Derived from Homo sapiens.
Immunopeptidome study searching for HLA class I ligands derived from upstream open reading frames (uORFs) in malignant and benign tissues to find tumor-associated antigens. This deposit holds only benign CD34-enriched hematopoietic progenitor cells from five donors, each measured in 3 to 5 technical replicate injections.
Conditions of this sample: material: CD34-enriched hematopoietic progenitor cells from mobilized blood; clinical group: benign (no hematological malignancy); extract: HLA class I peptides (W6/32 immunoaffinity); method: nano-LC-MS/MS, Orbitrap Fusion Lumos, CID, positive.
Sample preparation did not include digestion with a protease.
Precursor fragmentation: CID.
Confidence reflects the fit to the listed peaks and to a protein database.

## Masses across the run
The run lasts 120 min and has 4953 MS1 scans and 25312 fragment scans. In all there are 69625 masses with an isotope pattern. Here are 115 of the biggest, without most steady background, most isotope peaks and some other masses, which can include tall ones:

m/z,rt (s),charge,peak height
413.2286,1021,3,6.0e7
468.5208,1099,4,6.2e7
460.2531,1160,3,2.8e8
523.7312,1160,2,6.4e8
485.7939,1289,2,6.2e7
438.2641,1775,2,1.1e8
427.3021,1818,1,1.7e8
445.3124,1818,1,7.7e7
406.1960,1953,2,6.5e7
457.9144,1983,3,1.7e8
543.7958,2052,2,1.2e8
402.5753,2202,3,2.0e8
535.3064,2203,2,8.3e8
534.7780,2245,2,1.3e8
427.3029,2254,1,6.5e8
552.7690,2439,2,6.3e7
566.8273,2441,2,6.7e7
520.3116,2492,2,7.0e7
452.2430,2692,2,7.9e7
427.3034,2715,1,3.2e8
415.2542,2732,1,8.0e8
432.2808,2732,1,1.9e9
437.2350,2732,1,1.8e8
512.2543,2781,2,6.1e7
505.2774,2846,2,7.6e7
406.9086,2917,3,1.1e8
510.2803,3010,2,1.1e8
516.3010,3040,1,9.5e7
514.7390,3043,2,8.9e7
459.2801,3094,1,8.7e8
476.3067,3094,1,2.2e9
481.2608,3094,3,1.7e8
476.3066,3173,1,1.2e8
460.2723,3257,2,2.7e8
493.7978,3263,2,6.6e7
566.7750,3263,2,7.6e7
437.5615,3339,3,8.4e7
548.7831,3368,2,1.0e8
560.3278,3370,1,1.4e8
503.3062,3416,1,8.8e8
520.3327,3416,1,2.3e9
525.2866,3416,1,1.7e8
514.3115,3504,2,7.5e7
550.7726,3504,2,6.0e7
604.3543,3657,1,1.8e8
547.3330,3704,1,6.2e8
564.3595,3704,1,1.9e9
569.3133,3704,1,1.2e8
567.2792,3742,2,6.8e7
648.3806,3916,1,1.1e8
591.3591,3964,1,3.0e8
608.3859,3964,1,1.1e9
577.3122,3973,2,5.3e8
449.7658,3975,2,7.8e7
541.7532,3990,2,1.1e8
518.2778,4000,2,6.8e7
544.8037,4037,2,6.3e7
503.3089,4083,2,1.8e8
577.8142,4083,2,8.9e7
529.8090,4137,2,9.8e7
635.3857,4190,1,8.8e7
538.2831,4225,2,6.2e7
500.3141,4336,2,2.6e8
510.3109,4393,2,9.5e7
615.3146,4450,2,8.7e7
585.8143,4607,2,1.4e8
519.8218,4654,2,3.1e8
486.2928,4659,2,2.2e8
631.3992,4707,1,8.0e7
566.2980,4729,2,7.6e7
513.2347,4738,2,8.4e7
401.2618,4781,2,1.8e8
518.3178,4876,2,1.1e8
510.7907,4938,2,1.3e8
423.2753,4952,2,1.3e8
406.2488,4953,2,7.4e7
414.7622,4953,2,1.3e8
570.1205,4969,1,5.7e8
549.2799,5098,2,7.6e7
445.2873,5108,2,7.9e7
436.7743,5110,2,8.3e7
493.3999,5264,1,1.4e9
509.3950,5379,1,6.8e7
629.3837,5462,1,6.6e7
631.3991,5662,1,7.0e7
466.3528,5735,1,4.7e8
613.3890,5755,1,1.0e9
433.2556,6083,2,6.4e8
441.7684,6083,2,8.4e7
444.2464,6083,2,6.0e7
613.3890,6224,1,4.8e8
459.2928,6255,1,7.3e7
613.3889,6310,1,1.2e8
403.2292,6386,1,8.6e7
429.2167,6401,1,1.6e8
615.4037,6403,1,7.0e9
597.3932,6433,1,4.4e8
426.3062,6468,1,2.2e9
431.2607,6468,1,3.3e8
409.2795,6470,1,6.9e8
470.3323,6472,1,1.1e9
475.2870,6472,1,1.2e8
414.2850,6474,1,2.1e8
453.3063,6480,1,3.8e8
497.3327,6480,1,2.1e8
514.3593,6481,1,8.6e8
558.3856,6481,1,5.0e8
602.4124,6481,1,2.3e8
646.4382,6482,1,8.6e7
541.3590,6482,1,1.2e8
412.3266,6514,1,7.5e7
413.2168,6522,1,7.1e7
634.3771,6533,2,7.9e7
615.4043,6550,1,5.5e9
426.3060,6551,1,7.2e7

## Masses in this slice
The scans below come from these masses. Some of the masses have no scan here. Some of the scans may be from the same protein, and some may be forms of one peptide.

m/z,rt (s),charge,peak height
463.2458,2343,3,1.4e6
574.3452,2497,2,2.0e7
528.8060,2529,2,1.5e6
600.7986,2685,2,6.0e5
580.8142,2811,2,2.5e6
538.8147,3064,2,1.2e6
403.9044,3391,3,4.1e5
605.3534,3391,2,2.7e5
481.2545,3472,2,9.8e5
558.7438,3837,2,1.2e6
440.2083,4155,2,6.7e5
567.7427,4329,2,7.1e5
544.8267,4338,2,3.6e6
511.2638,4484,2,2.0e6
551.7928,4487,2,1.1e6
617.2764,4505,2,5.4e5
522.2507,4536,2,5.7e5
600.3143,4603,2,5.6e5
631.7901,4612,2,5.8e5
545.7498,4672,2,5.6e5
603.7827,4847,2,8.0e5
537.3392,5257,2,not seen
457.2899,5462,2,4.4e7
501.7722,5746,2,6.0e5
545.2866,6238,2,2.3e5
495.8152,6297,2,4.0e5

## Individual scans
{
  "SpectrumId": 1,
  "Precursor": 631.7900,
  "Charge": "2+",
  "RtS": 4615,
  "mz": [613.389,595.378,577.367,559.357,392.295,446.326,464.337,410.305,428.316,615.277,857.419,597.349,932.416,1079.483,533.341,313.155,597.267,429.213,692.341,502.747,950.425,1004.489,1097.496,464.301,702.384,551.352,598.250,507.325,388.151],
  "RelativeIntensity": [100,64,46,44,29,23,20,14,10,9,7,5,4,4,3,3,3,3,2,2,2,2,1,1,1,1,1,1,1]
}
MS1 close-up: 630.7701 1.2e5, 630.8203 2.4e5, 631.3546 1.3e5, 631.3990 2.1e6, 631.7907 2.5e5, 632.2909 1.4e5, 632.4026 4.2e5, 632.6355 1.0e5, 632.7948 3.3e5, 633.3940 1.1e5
Best candidate: EEFPDKGFFF
Est. probability: 0.90
Protein: Metalloprotease TIKI1 (TRABD2A, Q86V40)
Marked peaks:
857.419,y7
932.416,b8-H2O
1079.483,b9-H2O
313.155,y2
429.213,y7++
502.747,y8++
950.425,b8
1004.489,y8
1097.496,b9
388.151,b3-H2O

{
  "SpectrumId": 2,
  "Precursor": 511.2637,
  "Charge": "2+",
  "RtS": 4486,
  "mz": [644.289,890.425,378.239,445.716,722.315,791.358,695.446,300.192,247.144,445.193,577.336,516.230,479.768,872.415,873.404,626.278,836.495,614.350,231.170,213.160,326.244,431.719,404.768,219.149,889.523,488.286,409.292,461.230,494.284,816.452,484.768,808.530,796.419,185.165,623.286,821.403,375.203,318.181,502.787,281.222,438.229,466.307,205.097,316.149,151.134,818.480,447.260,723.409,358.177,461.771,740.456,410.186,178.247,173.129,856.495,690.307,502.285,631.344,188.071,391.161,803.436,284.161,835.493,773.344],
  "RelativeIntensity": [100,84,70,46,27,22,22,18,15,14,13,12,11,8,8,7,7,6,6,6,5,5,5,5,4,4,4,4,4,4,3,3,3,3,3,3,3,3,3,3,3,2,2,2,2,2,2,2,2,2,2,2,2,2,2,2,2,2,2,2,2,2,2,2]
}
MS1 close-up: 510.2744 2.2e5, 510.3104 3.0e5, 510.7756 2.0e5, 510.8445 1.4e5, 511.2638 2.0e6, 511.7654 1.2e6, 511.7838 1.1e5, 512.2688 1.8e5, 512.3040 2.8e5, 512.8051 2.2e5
Best candidate: SLDEAQFVL
Est. probability: 0.99
Protein: Rho GTPase-activating protein 30 (ARHGAP30, Q7Z6I6)
Marked peaks:
644.289,b6
890.425,b8
378.239,y3
791.358,b7
247.144,internal FV
445.193,b4
577.336,y5
516.230,b5
872.415,b8-H2O
873.404,b8-NH3
626.278,b6-H2O
231.170,y2
213.160,y2-H2O
219.149,internal FV-CO
488.286,y4-H2O
821.403,y7
375.203,internal QFV
316.149,b3
173.129,a2
773.344,b7-H2O

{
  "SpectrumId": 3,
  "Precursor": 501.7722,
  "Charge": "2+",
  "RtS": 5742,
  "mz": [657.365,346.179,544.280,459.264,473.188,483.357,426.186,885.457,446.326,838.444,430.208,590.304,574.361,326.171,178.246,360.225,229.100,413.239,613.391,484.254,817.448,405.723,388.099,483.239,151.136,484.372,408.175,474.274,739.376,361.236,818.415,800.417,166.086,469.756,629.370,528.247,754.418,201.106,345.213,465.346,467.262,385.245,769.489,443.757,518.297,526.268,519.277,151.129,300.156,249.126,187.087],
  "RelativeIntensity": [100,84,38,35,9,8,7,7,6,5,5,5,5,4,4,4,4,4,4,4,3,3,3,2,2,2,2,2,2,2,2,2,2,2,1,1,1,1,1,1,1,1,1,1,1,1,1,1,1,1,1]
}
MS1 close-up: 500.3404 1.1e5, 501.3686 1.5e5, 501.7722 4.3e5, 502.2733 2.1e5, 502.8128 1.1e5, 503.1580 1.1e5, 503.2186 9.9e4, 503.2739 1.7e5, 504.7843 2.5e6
Best candidate: ALDIMIPMV
Est. probability: 0.99
Protein: Mitogen-activated protein kinase kinase kinase 5 (MAP3K5, Q99683)
Marked peaks:
657.365,b6
346.179,y3
544.280,b5
459.264,y4
885.457,b8
590.304,y5
229.100,internal PM
413.239,b4
818.415,y7
629.370,a6
754.418,b7
201.106,internal PM-CO
385.245,a4
526.268,b5-H2O
300.156,b3
249.126,y2

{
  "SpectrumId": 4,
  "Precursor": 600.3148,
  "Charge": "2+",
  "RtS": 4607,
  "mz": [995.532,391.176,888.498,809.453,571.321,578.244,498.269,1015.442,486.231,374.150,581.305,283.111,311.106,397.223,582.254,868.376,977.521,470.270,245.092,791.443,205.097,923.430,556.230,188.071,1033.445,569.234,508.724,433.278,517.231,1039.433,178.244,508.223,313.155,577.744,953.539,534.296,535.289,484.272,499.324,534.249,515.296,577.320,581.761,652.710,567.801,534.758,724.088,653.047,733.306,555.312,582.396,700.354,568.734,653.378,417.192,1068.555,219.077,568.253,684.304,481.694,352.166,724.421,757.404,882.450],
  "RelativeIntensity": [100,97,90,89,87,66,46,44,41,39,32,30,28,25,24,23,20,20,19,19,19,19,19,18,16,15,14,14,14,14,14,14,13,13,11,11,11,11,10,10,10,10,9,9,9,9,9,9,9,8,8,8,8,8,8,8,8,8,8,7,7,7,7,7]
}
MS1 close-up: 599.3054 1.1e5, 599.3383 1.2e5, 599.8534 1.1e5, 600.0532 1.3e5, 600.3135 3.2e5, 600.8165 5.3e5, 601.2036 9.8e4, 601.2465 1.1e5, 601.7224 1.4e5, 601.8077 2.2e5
Best candidate: EERAIPIWW
Est. probability: 0.90
Protein: Integrin alpha-IIb (ITGA2B, P08514)
Marked peaks:
995.532,b8
391.176,y2
809.453,b7
498.269,b8++
486.231,b4
581.305,b5-H2O
397.223,internal PIW
977.521,b8-H2O
470.270,internal ERAI
791.443,b7-H2O
205.097,y1

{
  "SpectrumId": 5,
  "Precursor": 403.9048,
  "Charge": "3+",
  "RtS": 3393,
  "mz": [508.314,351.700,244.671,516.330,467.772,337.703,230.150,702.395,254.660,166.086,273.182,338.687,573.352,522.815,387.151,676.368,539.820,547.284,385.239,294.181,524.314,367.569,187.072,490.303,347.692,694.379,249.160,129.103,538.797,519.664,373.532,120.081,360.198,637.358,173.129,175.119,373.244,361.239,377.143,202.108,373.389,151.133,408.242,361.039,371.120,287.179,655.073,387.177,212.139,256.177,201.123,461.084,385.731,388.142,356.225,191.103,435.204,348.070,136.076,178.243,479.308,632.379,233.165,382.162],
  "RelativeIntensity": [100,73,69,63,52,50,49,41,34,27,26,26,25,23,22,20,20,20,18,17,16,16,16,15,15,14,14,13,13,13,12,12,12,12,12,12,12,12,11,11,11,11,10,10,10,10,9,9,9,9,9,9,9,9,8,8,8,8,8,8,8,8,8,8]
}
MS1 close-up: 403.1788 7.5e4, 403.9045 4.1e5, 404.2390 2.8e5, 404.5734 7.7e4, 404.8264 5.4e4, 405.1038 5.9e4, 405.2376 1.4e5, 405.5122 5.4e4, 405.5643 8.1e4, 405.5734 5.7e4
Best candidate: VRFIGELTKF
Est. probability: 0.99
Protein: Regulator of nonsense transcripts 2 (UPF2, Q9HAU5)
Marked peaks:
508.314,y4
351.700,b6++
516.330,b4
230.150,internal TK
702.395,b6
254.660,y4++
166.086,y1
338.687,y6-H2O++
573.352,b5
522.815,b9++
676.368,y6-H2O
385.239,b3-H2O
294.181,y2
187.072,internal GE
490.303,y4-H2O
347.692,y6++
694.379,y6
120.081,b2-NH3++
637.358,y5
408.242,b7++
287.179,b5++
212.139,internal TK-H2O
256.177,b2

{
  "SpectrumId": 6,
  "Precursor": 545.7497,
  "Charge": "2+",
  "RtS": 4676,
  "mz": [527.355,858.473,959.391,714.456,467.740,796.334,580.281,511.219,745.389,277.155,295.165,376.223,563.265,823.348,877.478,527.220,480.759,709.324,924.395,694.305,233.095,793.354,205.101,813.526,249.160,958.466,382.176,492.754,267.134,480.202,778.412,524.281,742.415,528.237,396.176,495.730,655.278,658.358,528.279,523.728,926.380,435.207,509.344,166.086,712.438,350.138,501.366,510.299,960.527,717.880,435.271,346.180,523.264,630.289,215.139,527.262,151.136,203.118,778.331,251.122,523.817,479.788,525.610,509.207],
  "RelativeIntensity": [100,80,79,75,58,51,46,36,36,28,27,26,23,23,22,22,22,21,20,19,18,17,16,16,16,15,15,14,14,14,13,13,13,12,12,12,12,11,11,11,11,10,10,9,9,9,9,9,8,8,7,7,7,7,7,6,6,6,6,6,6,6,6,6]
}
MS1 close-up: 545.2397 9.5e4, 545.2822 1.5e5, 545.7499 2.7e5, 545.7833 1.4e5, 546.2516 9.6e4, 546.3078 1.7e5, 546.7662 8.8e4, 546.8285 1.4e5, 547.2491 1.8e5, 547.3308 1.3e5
Best candidate: FAYEGPMYL
Est. probability: 0.99
Protein: RING finger protein 145 (RNF145, Q96MT1)
Marked peaks:
959.391,b8
796.334,b7
580.281,y5
511.219,b4
277.155,y2-H2O
295.165,y2
709.324,y6
382.176,b3
523.264,y4
778.331,b7-H2O

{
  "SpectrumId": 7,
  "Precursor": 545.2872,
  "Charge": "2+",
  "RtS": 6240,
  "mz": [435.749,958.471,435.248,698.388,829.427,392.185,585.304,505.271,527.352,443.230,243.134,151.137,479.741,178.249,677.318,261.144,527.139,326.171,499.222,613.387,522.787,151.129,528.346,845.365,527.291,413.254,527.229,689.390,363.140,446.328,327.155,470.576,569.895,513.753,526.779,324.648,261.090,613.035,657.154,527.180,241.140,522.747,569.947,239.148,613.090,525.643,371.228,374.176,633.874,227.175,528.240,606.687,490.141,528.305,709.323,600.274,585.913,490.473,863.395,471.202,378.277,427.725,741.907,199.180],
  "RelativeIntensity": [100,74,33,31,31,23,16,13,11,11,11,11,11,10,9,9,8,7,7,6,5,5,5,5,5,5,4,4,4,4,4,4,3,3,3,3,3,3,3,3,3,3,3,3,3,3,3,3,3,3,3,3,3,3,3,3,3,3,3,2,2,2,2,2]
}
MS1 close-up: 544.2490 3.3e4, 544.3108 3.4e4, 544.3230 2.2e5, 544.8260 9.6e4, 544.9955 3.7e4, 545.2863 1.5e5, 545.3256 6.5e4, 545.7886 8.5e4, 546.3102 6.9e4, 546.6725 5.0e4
Best candidate: LLWGDIMEL
Est. probability: 0.99
Protein: ATP-dependent RNA helicase DDX50 (DDX50, Q9BQ39)
Marked peaks:
958.471,b8
698.388,b6
829.427,b7
392.185,y3
585.304,b5
505.271,y4
243.134,y2-H2O
677.318,y6
261.144,y2
413.254,b3
261.090,internal ME
374.176,y3-H2O
227.175,b2
863.395,y7
199.180,a2

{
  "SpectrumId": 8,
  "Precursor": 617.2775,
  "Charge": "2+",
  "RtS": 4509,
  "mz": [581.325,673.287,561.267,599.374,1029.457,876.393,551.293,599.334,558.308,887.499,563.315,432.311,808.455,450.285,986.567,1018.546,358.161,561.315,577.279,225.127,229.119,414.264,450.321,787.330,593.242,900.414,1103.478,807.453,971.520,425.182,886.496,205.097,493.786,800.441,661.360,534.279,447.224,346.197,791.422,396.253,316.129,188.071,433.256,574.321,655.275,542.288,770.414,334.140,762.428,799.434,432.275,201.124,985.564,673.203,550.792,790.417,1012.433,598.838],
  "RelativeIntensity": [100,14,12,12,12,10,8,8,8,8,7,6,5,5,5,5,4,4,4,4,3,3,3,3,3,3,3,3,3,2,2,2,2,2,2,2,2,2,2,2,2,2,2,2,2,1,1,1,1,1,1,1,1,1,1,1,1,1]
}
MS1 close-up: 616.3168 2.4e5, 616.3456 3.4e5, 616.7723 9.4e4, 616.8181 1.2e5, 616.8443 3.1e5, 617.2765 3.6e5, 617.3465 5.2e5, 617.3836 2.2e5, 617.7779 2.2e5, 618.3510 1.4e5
Best candidate: VEEPSMNLEW
Est. probability: 0.99
Protein: Cytochrome c oxidase subunit 1 (MT-CO1, P00395)
Marked peaks:
673.287,b6
561.267,y4
1029.457,b9
876.393,y7
358.161,b3
229.119,b2
787.330,b7
900.414,b8
205.097,y1
447.224,y3
316.129,y2-H2O
655.275,b6-H2O
334.140,y2
201.124,a2
1012.433,b9-NH3
Likely co-fragmented peptide: RLYPWGIVEV, 2+, precursor 616.35. Ions: y3 346.197, b3 433.256, y7 799.434, b7 886.496, b8 985.564

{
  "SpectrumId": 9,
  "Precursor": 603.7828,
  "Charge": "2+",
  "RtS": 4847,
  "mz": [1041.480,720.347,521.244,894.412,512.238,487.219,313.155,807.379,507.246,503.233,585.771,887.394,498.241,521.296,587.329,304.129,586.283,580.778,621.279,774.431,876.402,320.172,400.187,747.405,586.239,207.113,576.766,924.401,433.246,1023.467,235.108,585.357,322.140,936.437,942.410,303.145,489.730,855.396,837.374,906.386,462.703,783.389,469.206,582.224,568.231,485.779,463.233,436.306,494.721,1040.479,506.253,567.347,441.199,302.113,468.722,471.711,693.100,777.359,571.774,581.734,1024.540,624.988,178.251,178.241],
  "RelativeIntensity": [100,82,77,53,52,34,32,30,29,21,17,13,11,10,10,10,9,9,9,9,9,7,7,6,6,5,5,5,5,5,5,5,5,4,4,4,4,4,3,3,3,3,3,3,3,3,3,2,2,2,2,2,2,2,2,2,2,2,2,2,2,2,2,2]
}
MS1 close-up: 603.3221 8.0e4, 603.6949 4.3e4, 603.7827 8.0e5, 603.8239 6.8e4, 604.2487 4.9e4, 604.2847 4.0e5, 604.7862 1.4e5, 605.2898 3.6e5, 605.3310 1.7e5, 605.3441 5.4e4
Best candidate: YRWDVSSFF
Est. probability: 0.99
Protein: RING finger protein 145 (RNF145, Q96MT1)
Marked peaks:
1041.480,b8
720.347,b5
521.244,b8++
894.412,b7
512.238,b8-H2O++
487.219,y4
313.155,y2
807.379,b6
887.394,y7
304.129,internal SSF-H2O
586.283,y5
621.279,b4
876.402,b7-H2O
320.172,b2
400.187,y3
207.113,internal SF-CO
1023.467,b8-H2O
235.108,internal SF
322.140,internal SSF
303.145,b2-NH3
469.206,y4-H2O
506.253,b3
302.113,internal WD

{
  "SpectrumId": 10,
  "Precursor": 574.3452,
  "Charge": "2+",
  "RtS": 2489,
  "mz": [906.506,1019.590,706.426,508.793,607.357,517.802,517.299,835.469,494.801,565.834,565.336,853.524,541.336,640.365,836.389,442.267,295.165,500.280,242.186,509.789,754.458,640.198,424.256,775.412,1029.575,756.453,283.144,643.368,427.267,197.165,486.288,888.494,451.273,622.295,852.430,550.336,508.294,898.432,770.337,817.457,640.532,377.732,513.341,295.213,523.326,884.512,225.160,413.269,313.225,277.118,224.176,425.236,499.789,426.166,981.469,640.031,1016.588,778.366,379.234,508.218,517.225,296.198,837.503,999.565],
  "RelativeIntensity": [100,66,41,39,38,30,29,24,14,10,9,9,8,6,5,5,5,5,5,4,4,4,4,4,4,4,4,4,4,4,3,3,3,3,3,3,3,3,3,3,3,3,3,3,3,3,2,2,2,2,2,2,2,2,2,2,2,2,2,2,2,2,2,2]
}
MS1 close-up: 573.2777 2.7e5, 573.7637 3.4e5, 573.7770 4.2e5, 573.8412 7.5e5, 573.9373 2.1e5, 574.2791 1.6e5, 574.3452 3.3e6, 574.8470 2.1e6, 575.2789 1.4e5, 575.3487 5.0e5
Best candidate: KLAEVGRVYL
Est. probability: 0.99
Protein: Integrin alpha-IIb (ITGA2B, P08514)
Marked peaks:
906.506,y8
1019.590,y9
706.426,y6
508.793,b9++
607.357,y5
835.469,y7
565.834,precursor-NH3++
565.336,precursor-H2O++
853.524,b8
541.336,b5
442.267,b4
295.165,y2
242.186,b2
754.458,b7
424.256,b4-H2O
427.267,b8++
888.494,y8-H2O
550.336,y4
817.457,y7-H2O
377.732,b7++
513.341,a5
295.213,b3-H2O
523.326,b5-H2O
225.160,b2-NH3
313.225,b3
224.176,b2-H2O
425.236,b4-NH3
499.789,b9-H2O++
1016.588,b9
296.198,b3-NH3
999.565,b9-NH3
Likely co-fragmented peptide: FTKSPYQEF, 2+, precursor 573.78. Ions: y6 770.337, b7 852.430, y7 898.432, b8 981.469

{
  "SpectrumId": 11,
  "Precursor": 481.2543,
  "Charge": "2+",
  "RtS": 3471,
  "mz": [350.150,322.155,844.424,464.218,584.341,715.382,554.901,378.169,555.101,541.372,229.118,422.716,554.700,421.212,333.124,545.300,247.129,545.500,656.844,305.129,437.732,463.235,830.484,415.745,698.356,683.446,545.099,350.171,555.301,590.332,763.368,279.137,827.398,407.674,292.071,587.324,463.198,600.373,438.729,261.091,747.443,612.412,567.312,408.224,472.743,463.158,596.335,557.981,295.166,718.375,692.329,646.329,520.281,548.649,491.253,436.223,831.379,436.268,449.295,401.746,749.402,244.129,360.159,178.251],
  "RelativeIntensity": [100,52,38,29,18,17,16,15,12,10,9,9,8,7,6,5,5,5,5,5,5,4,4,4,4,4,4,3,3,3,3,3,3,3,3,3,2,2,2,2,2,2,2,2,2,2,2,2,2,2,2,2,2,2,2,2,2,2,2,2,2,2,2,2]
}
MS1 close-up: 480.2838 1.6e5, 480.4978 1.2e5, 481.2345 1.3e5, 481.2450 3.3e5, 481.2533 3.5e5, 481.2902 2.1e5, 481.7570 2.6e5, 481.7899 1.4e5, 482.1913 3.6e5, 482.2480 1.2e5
Best candidate: VVASNIMEV
Est. probability: 0.98
Protein: 6-phosphofructo-2-kinase/fructose-2,6-bisphosphatase 3 (PFKFB3, Q16875)
Marked peaks:
844.424,b8
584.341,b6
715.382,b7
378.169,y3
229.118,y2-H2O
247.129,y2
698.356,b7-NH3
763.368,y7
827.398,b8-NH3
567.312,b6-NH3
472.743,precursor-NH3++
692.329,y6
491.253,y4
360.159,y3-H2O

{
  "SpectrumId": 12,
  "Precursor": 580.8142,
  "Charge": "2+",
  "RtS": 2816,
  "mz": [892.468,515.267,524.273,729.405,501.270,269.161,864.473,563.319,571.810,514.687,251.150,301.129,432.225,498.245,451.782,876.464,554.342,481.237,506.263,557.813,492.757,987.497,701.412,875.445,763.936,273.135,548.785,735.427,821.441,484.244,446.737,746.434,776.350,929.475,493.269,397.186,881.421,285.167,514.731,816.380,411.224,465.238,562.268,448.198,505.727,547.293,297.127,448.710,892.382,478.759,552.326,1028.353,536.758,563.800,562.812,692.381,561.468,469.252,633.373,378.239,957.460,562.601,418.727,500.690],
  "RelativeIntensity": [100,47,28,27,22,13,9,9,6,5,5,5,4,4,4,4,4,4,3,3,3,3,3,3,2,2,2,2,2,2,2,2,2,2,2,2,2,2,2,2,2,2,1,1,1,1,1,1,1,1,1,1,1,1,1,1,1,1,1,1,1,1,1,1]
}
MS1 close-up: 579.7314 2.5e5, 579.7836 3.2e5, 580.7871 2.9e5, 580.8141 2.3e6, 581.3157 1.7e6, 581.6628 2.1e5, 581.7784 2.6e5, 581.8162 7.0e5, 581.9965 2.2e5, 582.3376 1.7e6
Best candidate: RQPSLFYHL
Est. probability: 0.99
Protein: Mitogen-activated protein kinase kinase kinase 5 (MAP3K5, Q99683) (or a close relative)
Marked peaks:
892.468,b7
515.267,b8++
729.405,b6
269.161,y2
864.473,a7
571.810,precursor-H2O++
251.150,y2-H2O
301.129,internal YH
432.225,y3
876.464,y7
506.263,b8-H2O++
987.497,y8-NH3
701.412,a6
875.445,b7-NH3
273.135,internal YH-CO
446.737,b7++
285.167,b2
448.198,internal FYH
692.381,y5
469.252,b4

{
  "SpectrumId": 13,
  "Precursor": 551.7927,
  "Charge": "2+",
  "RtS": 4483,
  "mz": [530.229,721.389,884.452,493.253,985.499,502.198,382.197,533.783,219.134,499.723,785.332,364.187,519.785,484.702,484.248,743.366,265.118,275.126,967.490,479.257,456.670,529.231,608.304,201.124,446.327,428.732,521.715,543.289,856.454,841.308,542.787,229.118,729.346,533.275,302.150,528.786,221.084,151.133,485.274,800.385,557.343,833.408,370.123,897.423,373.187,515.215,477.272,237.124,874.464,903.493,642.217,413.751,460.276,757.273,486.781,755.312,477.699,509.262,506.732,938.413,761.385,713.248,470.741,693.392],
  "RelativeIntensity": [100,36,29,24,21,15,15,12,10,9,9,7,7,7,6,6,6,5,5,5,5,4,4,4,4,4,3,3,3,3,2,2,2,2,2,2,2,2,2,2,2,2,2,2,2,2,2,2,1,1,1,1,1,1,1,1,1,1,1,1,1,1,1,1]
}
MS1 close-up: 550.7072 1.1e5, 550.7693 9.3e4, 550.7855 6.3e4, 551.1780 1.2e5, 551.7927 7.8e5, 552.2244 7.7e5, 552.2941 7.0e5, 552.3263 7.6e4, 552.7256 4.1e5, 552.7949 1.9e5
Best candidate: DLIHEIYTV
Est. probability: 0.99
Protein: Large ribosomal subunit protein uL30 (RPL7, P18124)
Marked peaks:
721.389,b6
884.452,b7
493.253,b8++
985.499,b8
382.197,y3
219.134,y2
364.187,y3-H2O
484.248,b8-H2O++
743.366,y6-H2O
265.118,internal YT
967.490,b8-H2O
479.257,b4
608.304,b5
201.124,a2
428.732,y7-H2O++
543.289,precursor-H2O++ 13C
856.454,y7-H2O
542.787,precursor-H2O++
229.118,b2
485.274,y8-H2O++
477.272,y4-H2O
237.124,internal YT-CO
874.464,y7
761.385,y6
693.392,a6

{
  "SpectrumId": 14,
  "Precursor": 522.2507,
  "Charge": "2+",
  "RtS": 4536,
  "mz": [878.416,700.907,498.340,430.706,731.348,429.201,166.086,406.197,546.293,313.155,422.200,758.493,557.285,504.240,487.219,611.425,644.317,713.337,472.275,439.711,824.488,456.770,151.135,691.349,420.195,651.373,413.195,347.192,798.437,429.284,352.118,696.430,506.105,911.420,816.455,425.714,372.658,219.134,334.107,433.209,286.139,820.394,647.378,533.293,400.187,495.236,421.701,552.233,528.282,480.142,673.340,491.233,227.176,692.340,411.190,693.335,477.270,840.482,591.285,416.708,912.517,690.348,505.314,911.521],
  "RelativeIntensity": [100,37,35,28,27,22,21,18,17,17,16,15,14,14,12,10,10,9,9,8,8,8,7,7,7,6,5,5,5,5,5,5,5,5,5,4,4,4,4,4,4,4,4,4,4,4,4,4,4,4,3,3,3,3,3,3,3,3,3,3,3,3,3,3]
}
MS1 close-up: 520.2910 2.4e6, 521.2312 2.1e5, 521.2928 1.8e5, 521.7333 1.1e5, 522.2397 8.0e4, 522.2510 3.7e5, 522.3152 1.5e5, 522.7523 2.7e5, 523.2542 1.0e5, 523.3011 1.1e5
Compared with scan 9, the neutral mass is about 163.06 Da lighter. The peaks in common include that scan's y2, y3 and y4. Moved by the same mass, divided by the ion's charge: that scan's b5 to 557.285 (b4 here), b6 to 644.317 (b5 here), b7 to 731.348 (b6 here), b8 to 878.416 (b7 here), b8++ to 439.711 (b7++ here).
Best candidate: RWDVSSFF
Est. probability: 0.98
Protein: RING finger protein 145 (RNF145, Q96MT1)
Marked peaks:
878.416,b7
430.706,b7-H2O++
731.348,b6
166.086,y1
313.155,y2
557.285,b4
487.219,y4
644.317,b5
713.337,b6-H2O
439.711,b7++
400.187,y3

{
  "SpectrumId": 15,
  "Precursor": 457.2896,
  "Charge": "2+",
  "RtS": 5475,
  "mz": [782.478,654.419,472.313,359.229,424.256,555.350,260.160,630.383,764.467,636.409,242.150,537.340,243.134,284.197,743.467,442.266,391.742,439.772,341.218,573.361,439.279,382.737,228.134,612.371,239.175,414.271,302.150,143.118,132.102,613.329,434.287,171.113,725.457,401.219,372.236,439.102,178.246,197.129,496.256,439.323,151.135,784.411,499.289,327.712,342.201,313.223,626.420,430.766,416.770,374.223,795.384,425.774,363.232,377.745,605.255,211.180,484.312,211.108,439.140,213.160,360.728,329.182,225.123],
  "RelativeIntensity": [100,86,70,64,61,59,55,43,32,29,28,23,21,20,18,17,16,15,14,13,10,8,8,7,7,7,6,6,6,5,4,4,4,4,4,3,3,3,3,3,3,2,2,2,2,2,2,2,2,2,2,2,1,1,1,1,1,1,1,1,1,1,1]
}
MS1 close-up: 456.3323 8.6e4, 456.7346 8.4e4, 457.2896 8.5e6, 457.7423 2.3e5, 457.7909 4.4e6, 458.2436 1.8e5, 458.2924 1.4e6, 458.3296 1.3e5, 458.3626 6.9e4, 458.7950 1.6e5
Best candidate: GLLGTLVQL
Est. probability: 0.99
Protein: Catenin beta-1 (CTNNB1, P35222)
Marked peaks:
782.478,b8
654.419,b7
472.313,y4
359.229,y3
424.256,b5-H2O
555.350,b6
260.160,y2
630.383,y6
764.467,b8-H2O
636.409,b7-H2O
242.150,y2-H2O
537.340,b6-H2O
243.134,y2-NH3
284.197,b3
743.467,y7
442.266,b5
341.218,b4
573.361,y5
228.134,internal VQ
612.371,y6-H2O
414.271,a5
143.118,a2
132.102,y1
171.113,b2
725.457,y7-H2O
342.201,y3-NH3
313.223,a4
626.420,a7
213.160,internal LV

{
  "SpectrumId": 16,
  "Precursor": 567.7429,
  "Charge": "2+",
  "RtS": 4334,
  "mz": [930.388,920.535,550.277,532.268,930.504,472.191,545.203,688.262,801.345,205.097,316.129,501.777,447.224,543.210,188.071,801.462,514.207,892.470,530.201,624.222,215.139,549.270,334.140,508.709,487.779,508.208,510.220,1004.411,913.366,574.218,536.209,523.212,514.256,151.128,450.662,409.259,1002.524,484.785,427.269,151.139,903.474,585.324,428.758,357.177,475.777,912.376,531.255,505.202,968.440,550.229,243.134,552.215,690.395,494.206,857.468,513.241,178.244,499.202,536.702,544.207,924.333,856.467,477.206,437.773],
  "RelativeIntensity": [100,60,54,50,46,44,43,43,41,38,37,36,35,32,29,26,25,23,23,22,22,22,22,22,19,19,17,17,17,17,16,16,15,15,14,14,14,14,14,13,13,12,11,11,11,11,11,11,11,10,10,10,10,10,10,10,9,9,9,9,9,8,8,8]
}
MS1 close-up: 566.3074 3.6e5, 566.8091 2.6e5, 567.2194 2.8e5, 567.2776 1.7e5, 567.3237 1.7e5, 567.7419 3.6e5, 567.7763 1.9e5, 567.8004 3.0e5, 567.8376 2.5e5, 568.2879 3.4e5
Relative to scan 8, the neutral mass is about 99.07 Da lighter. The peaks in common include that scan's y1, y2 and y3. Moved by the same mass: that scan's b6 to 574.218 (b5 here), b7 to 688.262 (b6 here), b8 to 801.345 (b7 here), b9 to 930.388 (b8 here).
Best candidate: EEPSMNLEW
Est. probability: 0.99
Protein: Cytochrome c oxidase subunit 1 (MT-CO1, P00395)
Marked peaks:
930.388,b8
688.262,b6
801.345,b7
205.097,y1
316.129,y2-H2O
447.224,y3
334.140,y2
913.366,b8-NH3
574.218,b5
357.177,internal NLE
912.376,b8-H2O

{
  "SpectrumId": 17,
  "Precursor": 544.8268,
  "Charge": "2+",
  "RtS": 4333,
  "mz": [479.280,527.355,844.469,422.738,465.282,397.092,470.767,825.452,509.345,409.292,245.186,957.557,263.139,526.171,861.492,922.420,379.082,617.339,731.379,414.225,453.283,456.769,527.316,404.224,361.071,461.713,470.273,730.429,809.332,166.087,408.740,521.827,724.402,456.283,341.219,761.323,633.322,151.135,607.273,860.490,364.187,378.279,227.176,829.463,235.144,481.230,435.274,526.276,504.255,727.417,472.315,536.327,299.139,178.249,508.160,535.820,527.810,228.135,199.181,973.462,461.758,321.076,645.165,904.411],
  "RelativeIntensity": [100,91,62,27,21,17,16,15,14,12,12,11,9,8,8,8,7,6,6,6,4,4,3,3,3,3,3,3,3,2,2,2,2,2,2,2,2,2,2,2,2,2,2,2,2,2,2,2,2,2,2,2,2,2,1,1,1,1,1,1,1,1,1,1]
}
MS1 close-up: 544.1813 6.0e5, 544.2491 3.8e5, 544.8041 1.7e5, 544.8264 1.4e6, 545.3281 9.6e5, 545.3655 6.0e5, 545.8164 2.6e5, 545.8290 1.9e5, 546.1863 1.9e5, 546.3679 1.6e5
Best candidate: FRAEINILL
Est. probability: 0.99
Protein: DNA replication licensing factor MCM4 (MCM4, P33991)
Marked peaks:
479.280,b8++
844.469,b7
422.738,b7++
470.767,b8-NH3++
245.186,y2
957.557,b8
617.339,b5
731.379,b6
414.225,b7-NH3++
470.273,b8-H2O++
341.219,internal INI
227.176,y2-H2O
504.255,b4
472.315,y4
536.327,precursor-H2O++ 13C
535.820,precursor-H2O++
228.135,internal IN

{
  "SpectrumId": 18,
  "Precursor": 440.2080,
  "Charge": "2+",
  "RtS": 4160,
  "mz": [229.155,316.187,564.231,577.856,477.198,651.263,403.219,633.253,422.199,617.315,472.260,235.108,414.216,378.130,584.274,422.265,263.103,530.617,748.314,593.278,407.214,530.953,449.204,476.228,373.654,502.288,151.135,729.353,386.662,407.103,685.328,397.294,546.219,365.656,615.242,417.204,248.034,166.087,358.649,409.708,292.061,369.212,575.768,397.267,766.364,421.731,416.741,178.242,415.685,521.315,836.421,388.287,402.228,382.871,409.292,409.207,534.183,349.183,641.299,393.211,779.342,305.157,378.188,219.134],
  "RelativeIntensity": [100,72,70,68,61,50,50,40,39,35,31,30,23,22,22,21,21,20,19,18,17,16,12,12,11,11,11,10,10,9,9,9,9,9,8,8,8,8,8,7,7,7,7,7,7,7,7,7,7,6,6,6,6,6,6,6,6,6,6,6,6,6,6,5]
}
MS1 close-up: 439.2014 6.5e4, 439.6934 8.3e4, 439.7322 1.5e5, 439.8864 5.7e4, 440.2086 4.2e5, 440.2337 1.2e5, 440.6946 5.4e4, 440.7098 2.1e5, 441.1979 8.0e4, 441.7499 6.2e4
Best candidate: DFDVSSPL
Est. probability: 0.99
Protein: DNA replication licensing factor MCM4 (MCM4, P33991)
Marked peaks:
229.155,y2
316.187,y3
564.231,b5
477.198,b4
651.263,b6
403.219,y4
633.253,b6-H2O
617.315,y6
235.108,a2
378.130,b3
263.103,b2
748.314,b7
449.204,a4
502.288,y5
546.219,b5-H2O

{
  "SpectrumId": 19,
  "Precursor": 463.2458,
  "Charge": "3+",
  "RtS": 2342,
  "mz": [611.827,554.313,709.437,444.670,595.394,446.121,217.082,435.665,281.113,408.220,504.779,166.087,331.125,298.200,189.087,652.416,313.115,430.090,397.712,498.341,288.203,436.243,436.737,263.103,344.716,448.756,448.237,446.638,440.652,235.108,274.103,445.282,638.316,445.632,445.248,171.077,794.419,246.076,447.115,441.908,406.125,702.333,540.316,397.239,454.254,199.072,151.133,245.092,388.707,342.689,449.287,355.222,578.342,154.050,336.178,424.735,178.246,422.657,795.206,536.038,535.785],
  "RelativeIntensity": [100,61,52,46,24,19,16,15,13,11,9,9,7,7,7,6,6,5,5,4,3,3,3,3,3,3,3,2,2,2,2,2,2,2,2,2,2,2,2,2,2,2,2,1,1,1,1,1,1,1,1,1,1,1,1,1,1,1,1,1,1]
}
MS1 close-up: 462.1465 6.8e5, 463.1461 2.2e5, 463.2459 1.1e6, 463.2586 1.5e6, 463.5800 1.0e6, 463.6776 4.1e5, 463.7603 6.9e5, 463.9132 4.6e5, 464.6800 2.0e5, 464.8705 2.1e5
Best candidate: SRFRHPNIVDF
Est. probability: 0.95
Protein: Interleukin-1 receptor-associated kinase 1 (IRAK1, P51617)
Marked peaks:
611.827,b10++
554.313,b9++
281.113,y2
504.779,b8++
166.087,y1
263.103,y2-H2O
448.237,b7++
342.689,b5++
Likely co-fragmented peptide: SEGGPPLRI, 2+, precursor 463.26. Ions: b2 217.082, b3 274.103, y2 288.203, b4 331.125, y4 498.341, y5 595.394, b7 638.316, y6 652.416, y7 709.437, b8 794.419

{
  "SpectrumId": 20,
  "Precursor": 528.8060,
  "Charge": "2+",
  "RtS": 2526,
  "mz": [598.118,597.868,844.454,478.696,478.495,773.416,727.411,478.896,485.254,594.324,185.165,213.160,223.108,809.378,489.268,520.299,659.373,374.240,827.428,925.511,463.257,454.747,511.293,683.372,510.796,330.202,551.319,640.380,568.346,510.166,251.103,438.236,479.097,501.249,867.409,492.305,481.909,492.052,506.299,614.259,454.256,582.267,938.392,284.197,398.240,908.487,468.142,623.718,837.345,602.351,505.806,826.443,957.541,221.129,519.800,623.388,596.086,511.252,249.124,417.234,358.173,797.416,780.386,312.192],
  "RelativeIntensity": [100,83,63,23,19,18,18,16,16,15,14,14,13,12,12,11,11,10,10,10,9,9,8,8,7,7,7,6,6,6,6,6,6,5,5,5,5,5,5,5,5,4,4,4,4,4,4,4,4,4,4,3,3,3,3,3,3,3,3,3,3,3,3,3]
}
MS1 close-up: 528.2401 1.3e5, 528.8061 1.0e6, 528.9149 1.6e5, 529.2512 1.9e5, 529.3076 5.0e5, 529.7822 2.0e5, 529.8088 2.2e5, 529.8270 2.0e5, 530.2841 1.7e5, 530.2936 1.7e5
Best candidate: VLANGLDNKL
Est. probability: 0.99
Protein: Small ribosomal subunit protein uS13 (RPS18, P62269)
Marked peaks:
844.454,y8
773.416,y7
185.165,a2
213.160,b2
489.268,y4
659.373,y6
374.240,y3
827.428,y8-NH3
925.511,b9
463.257,b9++
454.747,b9-NH3++
683.372,b7
551.319,b6-NH3
568.346,b6
438.236,b5-NH3
454.256,b9-H2O++
284.197,b3
398.240,b4
908.487,b9-NH3
602.351,y5
826.443,y8-H2O
957.541,y9
519.800,precursor-H2O++
358.173,internal DNK
797.416,b8
780.386,b8-NH3
Likely co-fragmented peptide: RLIQESPTL, 2+, precursor 528.81. Ions: y3 330.202, y4 417.234, b5 640.380, b6 727.411

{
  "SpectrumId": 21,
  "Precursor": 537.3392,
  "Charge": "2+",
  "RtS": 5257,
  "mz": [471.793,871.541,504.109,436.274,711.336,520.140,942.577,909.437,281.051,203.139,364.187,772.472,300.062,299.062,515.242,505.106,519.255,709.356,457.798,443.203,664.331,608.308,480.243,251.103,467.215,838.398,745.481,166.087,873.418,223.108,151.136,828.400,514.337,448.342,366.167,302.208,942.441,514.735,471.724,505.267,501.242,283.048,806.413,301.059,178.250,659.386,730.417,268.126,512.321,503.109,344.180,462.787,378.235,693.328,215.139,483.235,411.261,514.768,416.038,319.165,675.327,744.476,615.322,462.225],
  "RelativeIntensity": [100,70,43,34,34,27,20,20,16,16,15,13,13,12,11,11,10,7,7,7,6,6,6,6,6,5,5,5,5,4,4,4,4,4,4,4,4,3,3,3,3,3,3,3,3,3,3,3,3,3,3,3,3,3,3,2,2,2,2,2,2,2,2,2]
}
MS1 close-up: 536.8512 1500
Best candidate: RLLEFLVAL
Est. probability: 0.99
Protein: RING finger protein 145 (RNF145, Q96MT1)
Marked peaks:
471.793,b8++
871.541,b7
436.274,b7++
942.577,b8
203.139,y2
772.472,b6
302.208,y3
659.386,b5
512.321,b4
462.787,b8-H2O++
744.476,a6
Likely co-fragmented peptide: SYLPFTEAF, 2+, precursor 537.76. Ions: y1 166.087, b2 251.103, b3 364.187, y3 366.167, y4 467.215, b5 608.308, b6 709.356, y6 711.336, b7 838.398, b8 909.437

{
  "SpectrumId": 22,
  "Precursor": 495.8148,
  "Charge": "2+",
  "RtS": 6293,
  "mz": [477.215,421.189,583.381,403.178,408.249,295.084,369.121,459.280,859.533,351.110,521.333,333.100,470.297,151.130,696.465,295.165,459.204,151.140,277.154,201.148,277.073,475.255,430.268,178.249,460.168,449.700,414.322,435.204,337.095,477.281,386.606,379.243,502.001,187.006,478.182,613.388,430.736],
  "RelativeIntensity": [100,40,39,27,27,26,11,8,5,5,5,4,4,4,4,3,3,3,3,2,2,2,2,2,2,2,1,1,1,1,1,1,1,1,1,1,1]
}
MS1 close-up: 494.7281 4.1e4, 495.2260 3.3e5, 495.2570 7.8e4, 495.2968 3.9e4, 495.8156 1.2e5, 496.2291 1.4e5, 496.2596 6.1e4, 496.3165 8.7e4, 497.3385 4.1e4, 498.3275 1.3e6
Best candidate: LDKLLLYL
Est. probability: 0.30
Also possible: SLVGLLLYL (0.20); AVSLVLLYL (0.20)
Marked peaks (top candidate):
583.381,b5
408.249,y3
859.533,b7
521.333,y4
470.297,b4
696.465,b6
295.165,y2
277.154,y2-H2O
430.268,b7++

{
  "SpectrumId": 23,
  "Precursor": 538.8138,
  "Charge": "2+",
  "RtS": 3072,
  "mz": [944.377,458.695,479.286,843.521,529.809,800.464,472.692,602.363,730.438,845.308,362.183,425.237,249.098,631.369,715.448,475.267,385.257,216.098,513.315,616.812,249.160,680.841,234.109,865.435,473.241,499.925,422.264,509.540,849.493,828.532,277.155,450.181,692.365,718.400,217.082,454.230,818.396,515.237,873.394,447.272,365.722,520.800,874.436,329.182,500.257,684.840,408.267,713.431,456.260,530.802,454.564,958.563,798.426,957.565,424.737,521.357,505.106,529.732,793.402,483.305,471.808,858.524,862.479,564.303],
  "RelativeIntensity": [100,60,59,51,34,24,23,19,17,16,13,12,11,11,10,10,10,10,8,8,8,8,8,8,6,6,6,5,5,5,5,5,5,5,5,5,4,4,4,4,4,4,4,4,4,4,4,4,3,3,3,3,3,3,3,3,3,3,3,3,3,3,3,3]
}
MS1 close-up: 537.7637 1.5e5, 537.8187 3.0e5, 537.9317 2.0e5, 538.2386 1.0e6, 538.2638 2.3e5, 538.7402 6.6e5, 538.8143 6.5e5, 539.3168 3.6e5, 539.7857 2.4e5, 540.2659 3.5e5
Best candidate: (pyro)-QHILRVLNT
Est. probability: 0.99
Protein: Small ribosomal subunit protein uS13 (RPS18, P62269)
Marked peaks:
479.286,b8++
843.521,b7
529.809,precursor-H2O++
602.363,y5
730.438,b6
362.183,b3
249.098,b2
631.369,b5
715.448,y6
475.267,b4
216.098,y2-H2O
234.109,y2
422.264,b7++
828.532,y7
217.082,y2-NH3
447.272,a4
365.722,b6++
329.182,y3-H2O
958.563,b8 13C
957.565,b8
483.305,internal RVLN

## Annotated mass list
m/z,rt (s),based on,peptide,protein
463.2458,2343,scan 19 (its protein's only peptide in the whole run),SRFRHPNIVDF,IRAK1 (rests on one peptide)
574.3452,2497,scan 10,KLAEVGRVYL,ITGA2B
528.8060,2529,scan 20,VLANGLDNKL,RPS18
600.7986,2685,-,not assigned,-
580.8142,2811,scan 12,RQPSLFYHL,MAP3K5 (or a close relative)
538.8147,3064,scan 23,(pyro)-QHILRVLNT,RPS18
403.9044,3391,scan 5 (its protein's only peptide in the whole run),VRFIGELTKF,UPF2 (rests on one peptide)
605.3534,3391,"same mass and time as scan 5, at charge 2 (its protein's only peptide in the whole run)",VRFIGELTKF,UPF2 (rests on one peptide)
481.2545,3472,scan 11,VVASNIMEV,PFKFB3
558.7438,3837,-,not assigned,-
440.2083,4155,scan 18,DFDVSSPL,MCM4
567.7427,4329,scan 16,EEPSMNLEW,MT-CO1
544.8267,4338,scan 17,FRAEINILL,MCM4
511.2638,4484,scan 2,SLDEAQFVL,ARHGAP30
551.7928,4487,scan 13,DLIHEIYTV,RPL7
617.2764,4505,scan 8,VEEPSMNLEW,MT-CO1
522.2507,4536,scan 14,RWDVSSFF,RNF145
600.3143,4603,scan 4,EERAIPIWW,ITGA2B
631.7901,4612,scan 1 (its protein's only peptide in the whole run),EEFPDKGFFF,TRABD2A (rests on one peptide)
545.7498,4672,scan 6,FAYEGPMYL,RNF145
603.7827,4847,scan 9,YRWDVSSFF,RNF145
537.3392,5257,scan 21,RLLEFLVAL,RNF145
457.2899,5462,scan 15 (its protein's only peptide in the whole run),GLLGTLVQL,CTNNB1 (rests on one peptide)
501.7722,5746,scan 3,ALDIMIPMV,MAP3K5
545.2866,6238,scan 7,LLWGDIMEL,DDX50
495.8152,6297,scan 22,LDKLLLYL (only a guess),-

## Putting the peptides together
- Scans 3 and 12: 2 peptides of Mitogen-activated protein kinase kinase kinase 5 (MAP3K5, Q99683). These scans cover residues 161-169 and 371-379 of its 1374 residues. 1 of the peptides could also come from a close relative.
- Scans 4 and 10: 2 peptides of Integrin alpha-IIb (ITGA2B, P08514). These scans cover residues 352-361 and 991-999 of its 1039 residues.
- Scans 6, 9, 14 and 21: 4 peptides of RING finger protein 145 (RNF145, Q96MT1). These scans cover residues 27-35, 107-115 and 459-467 of its 663 residues.
- Scans 8 and 16: 2 peptides of Cytochrome c oxidase subunit 1 (MT-CO1, P00395). These scans cover residues 485-494 of its 513 residues.
- Scans 17 and 18: 2 peptides of DNA replication licensing factor MCM4 (MCM4, P33991). These scans cover residues 83-90 and 500-508 of its 863 residues.
- Scans 20 and 23: 2 peptides of Small ribosomal subunit protein uS13 (RPS18, P62269). These scans cover residues 10-18 and 98-107 of its 152 residues.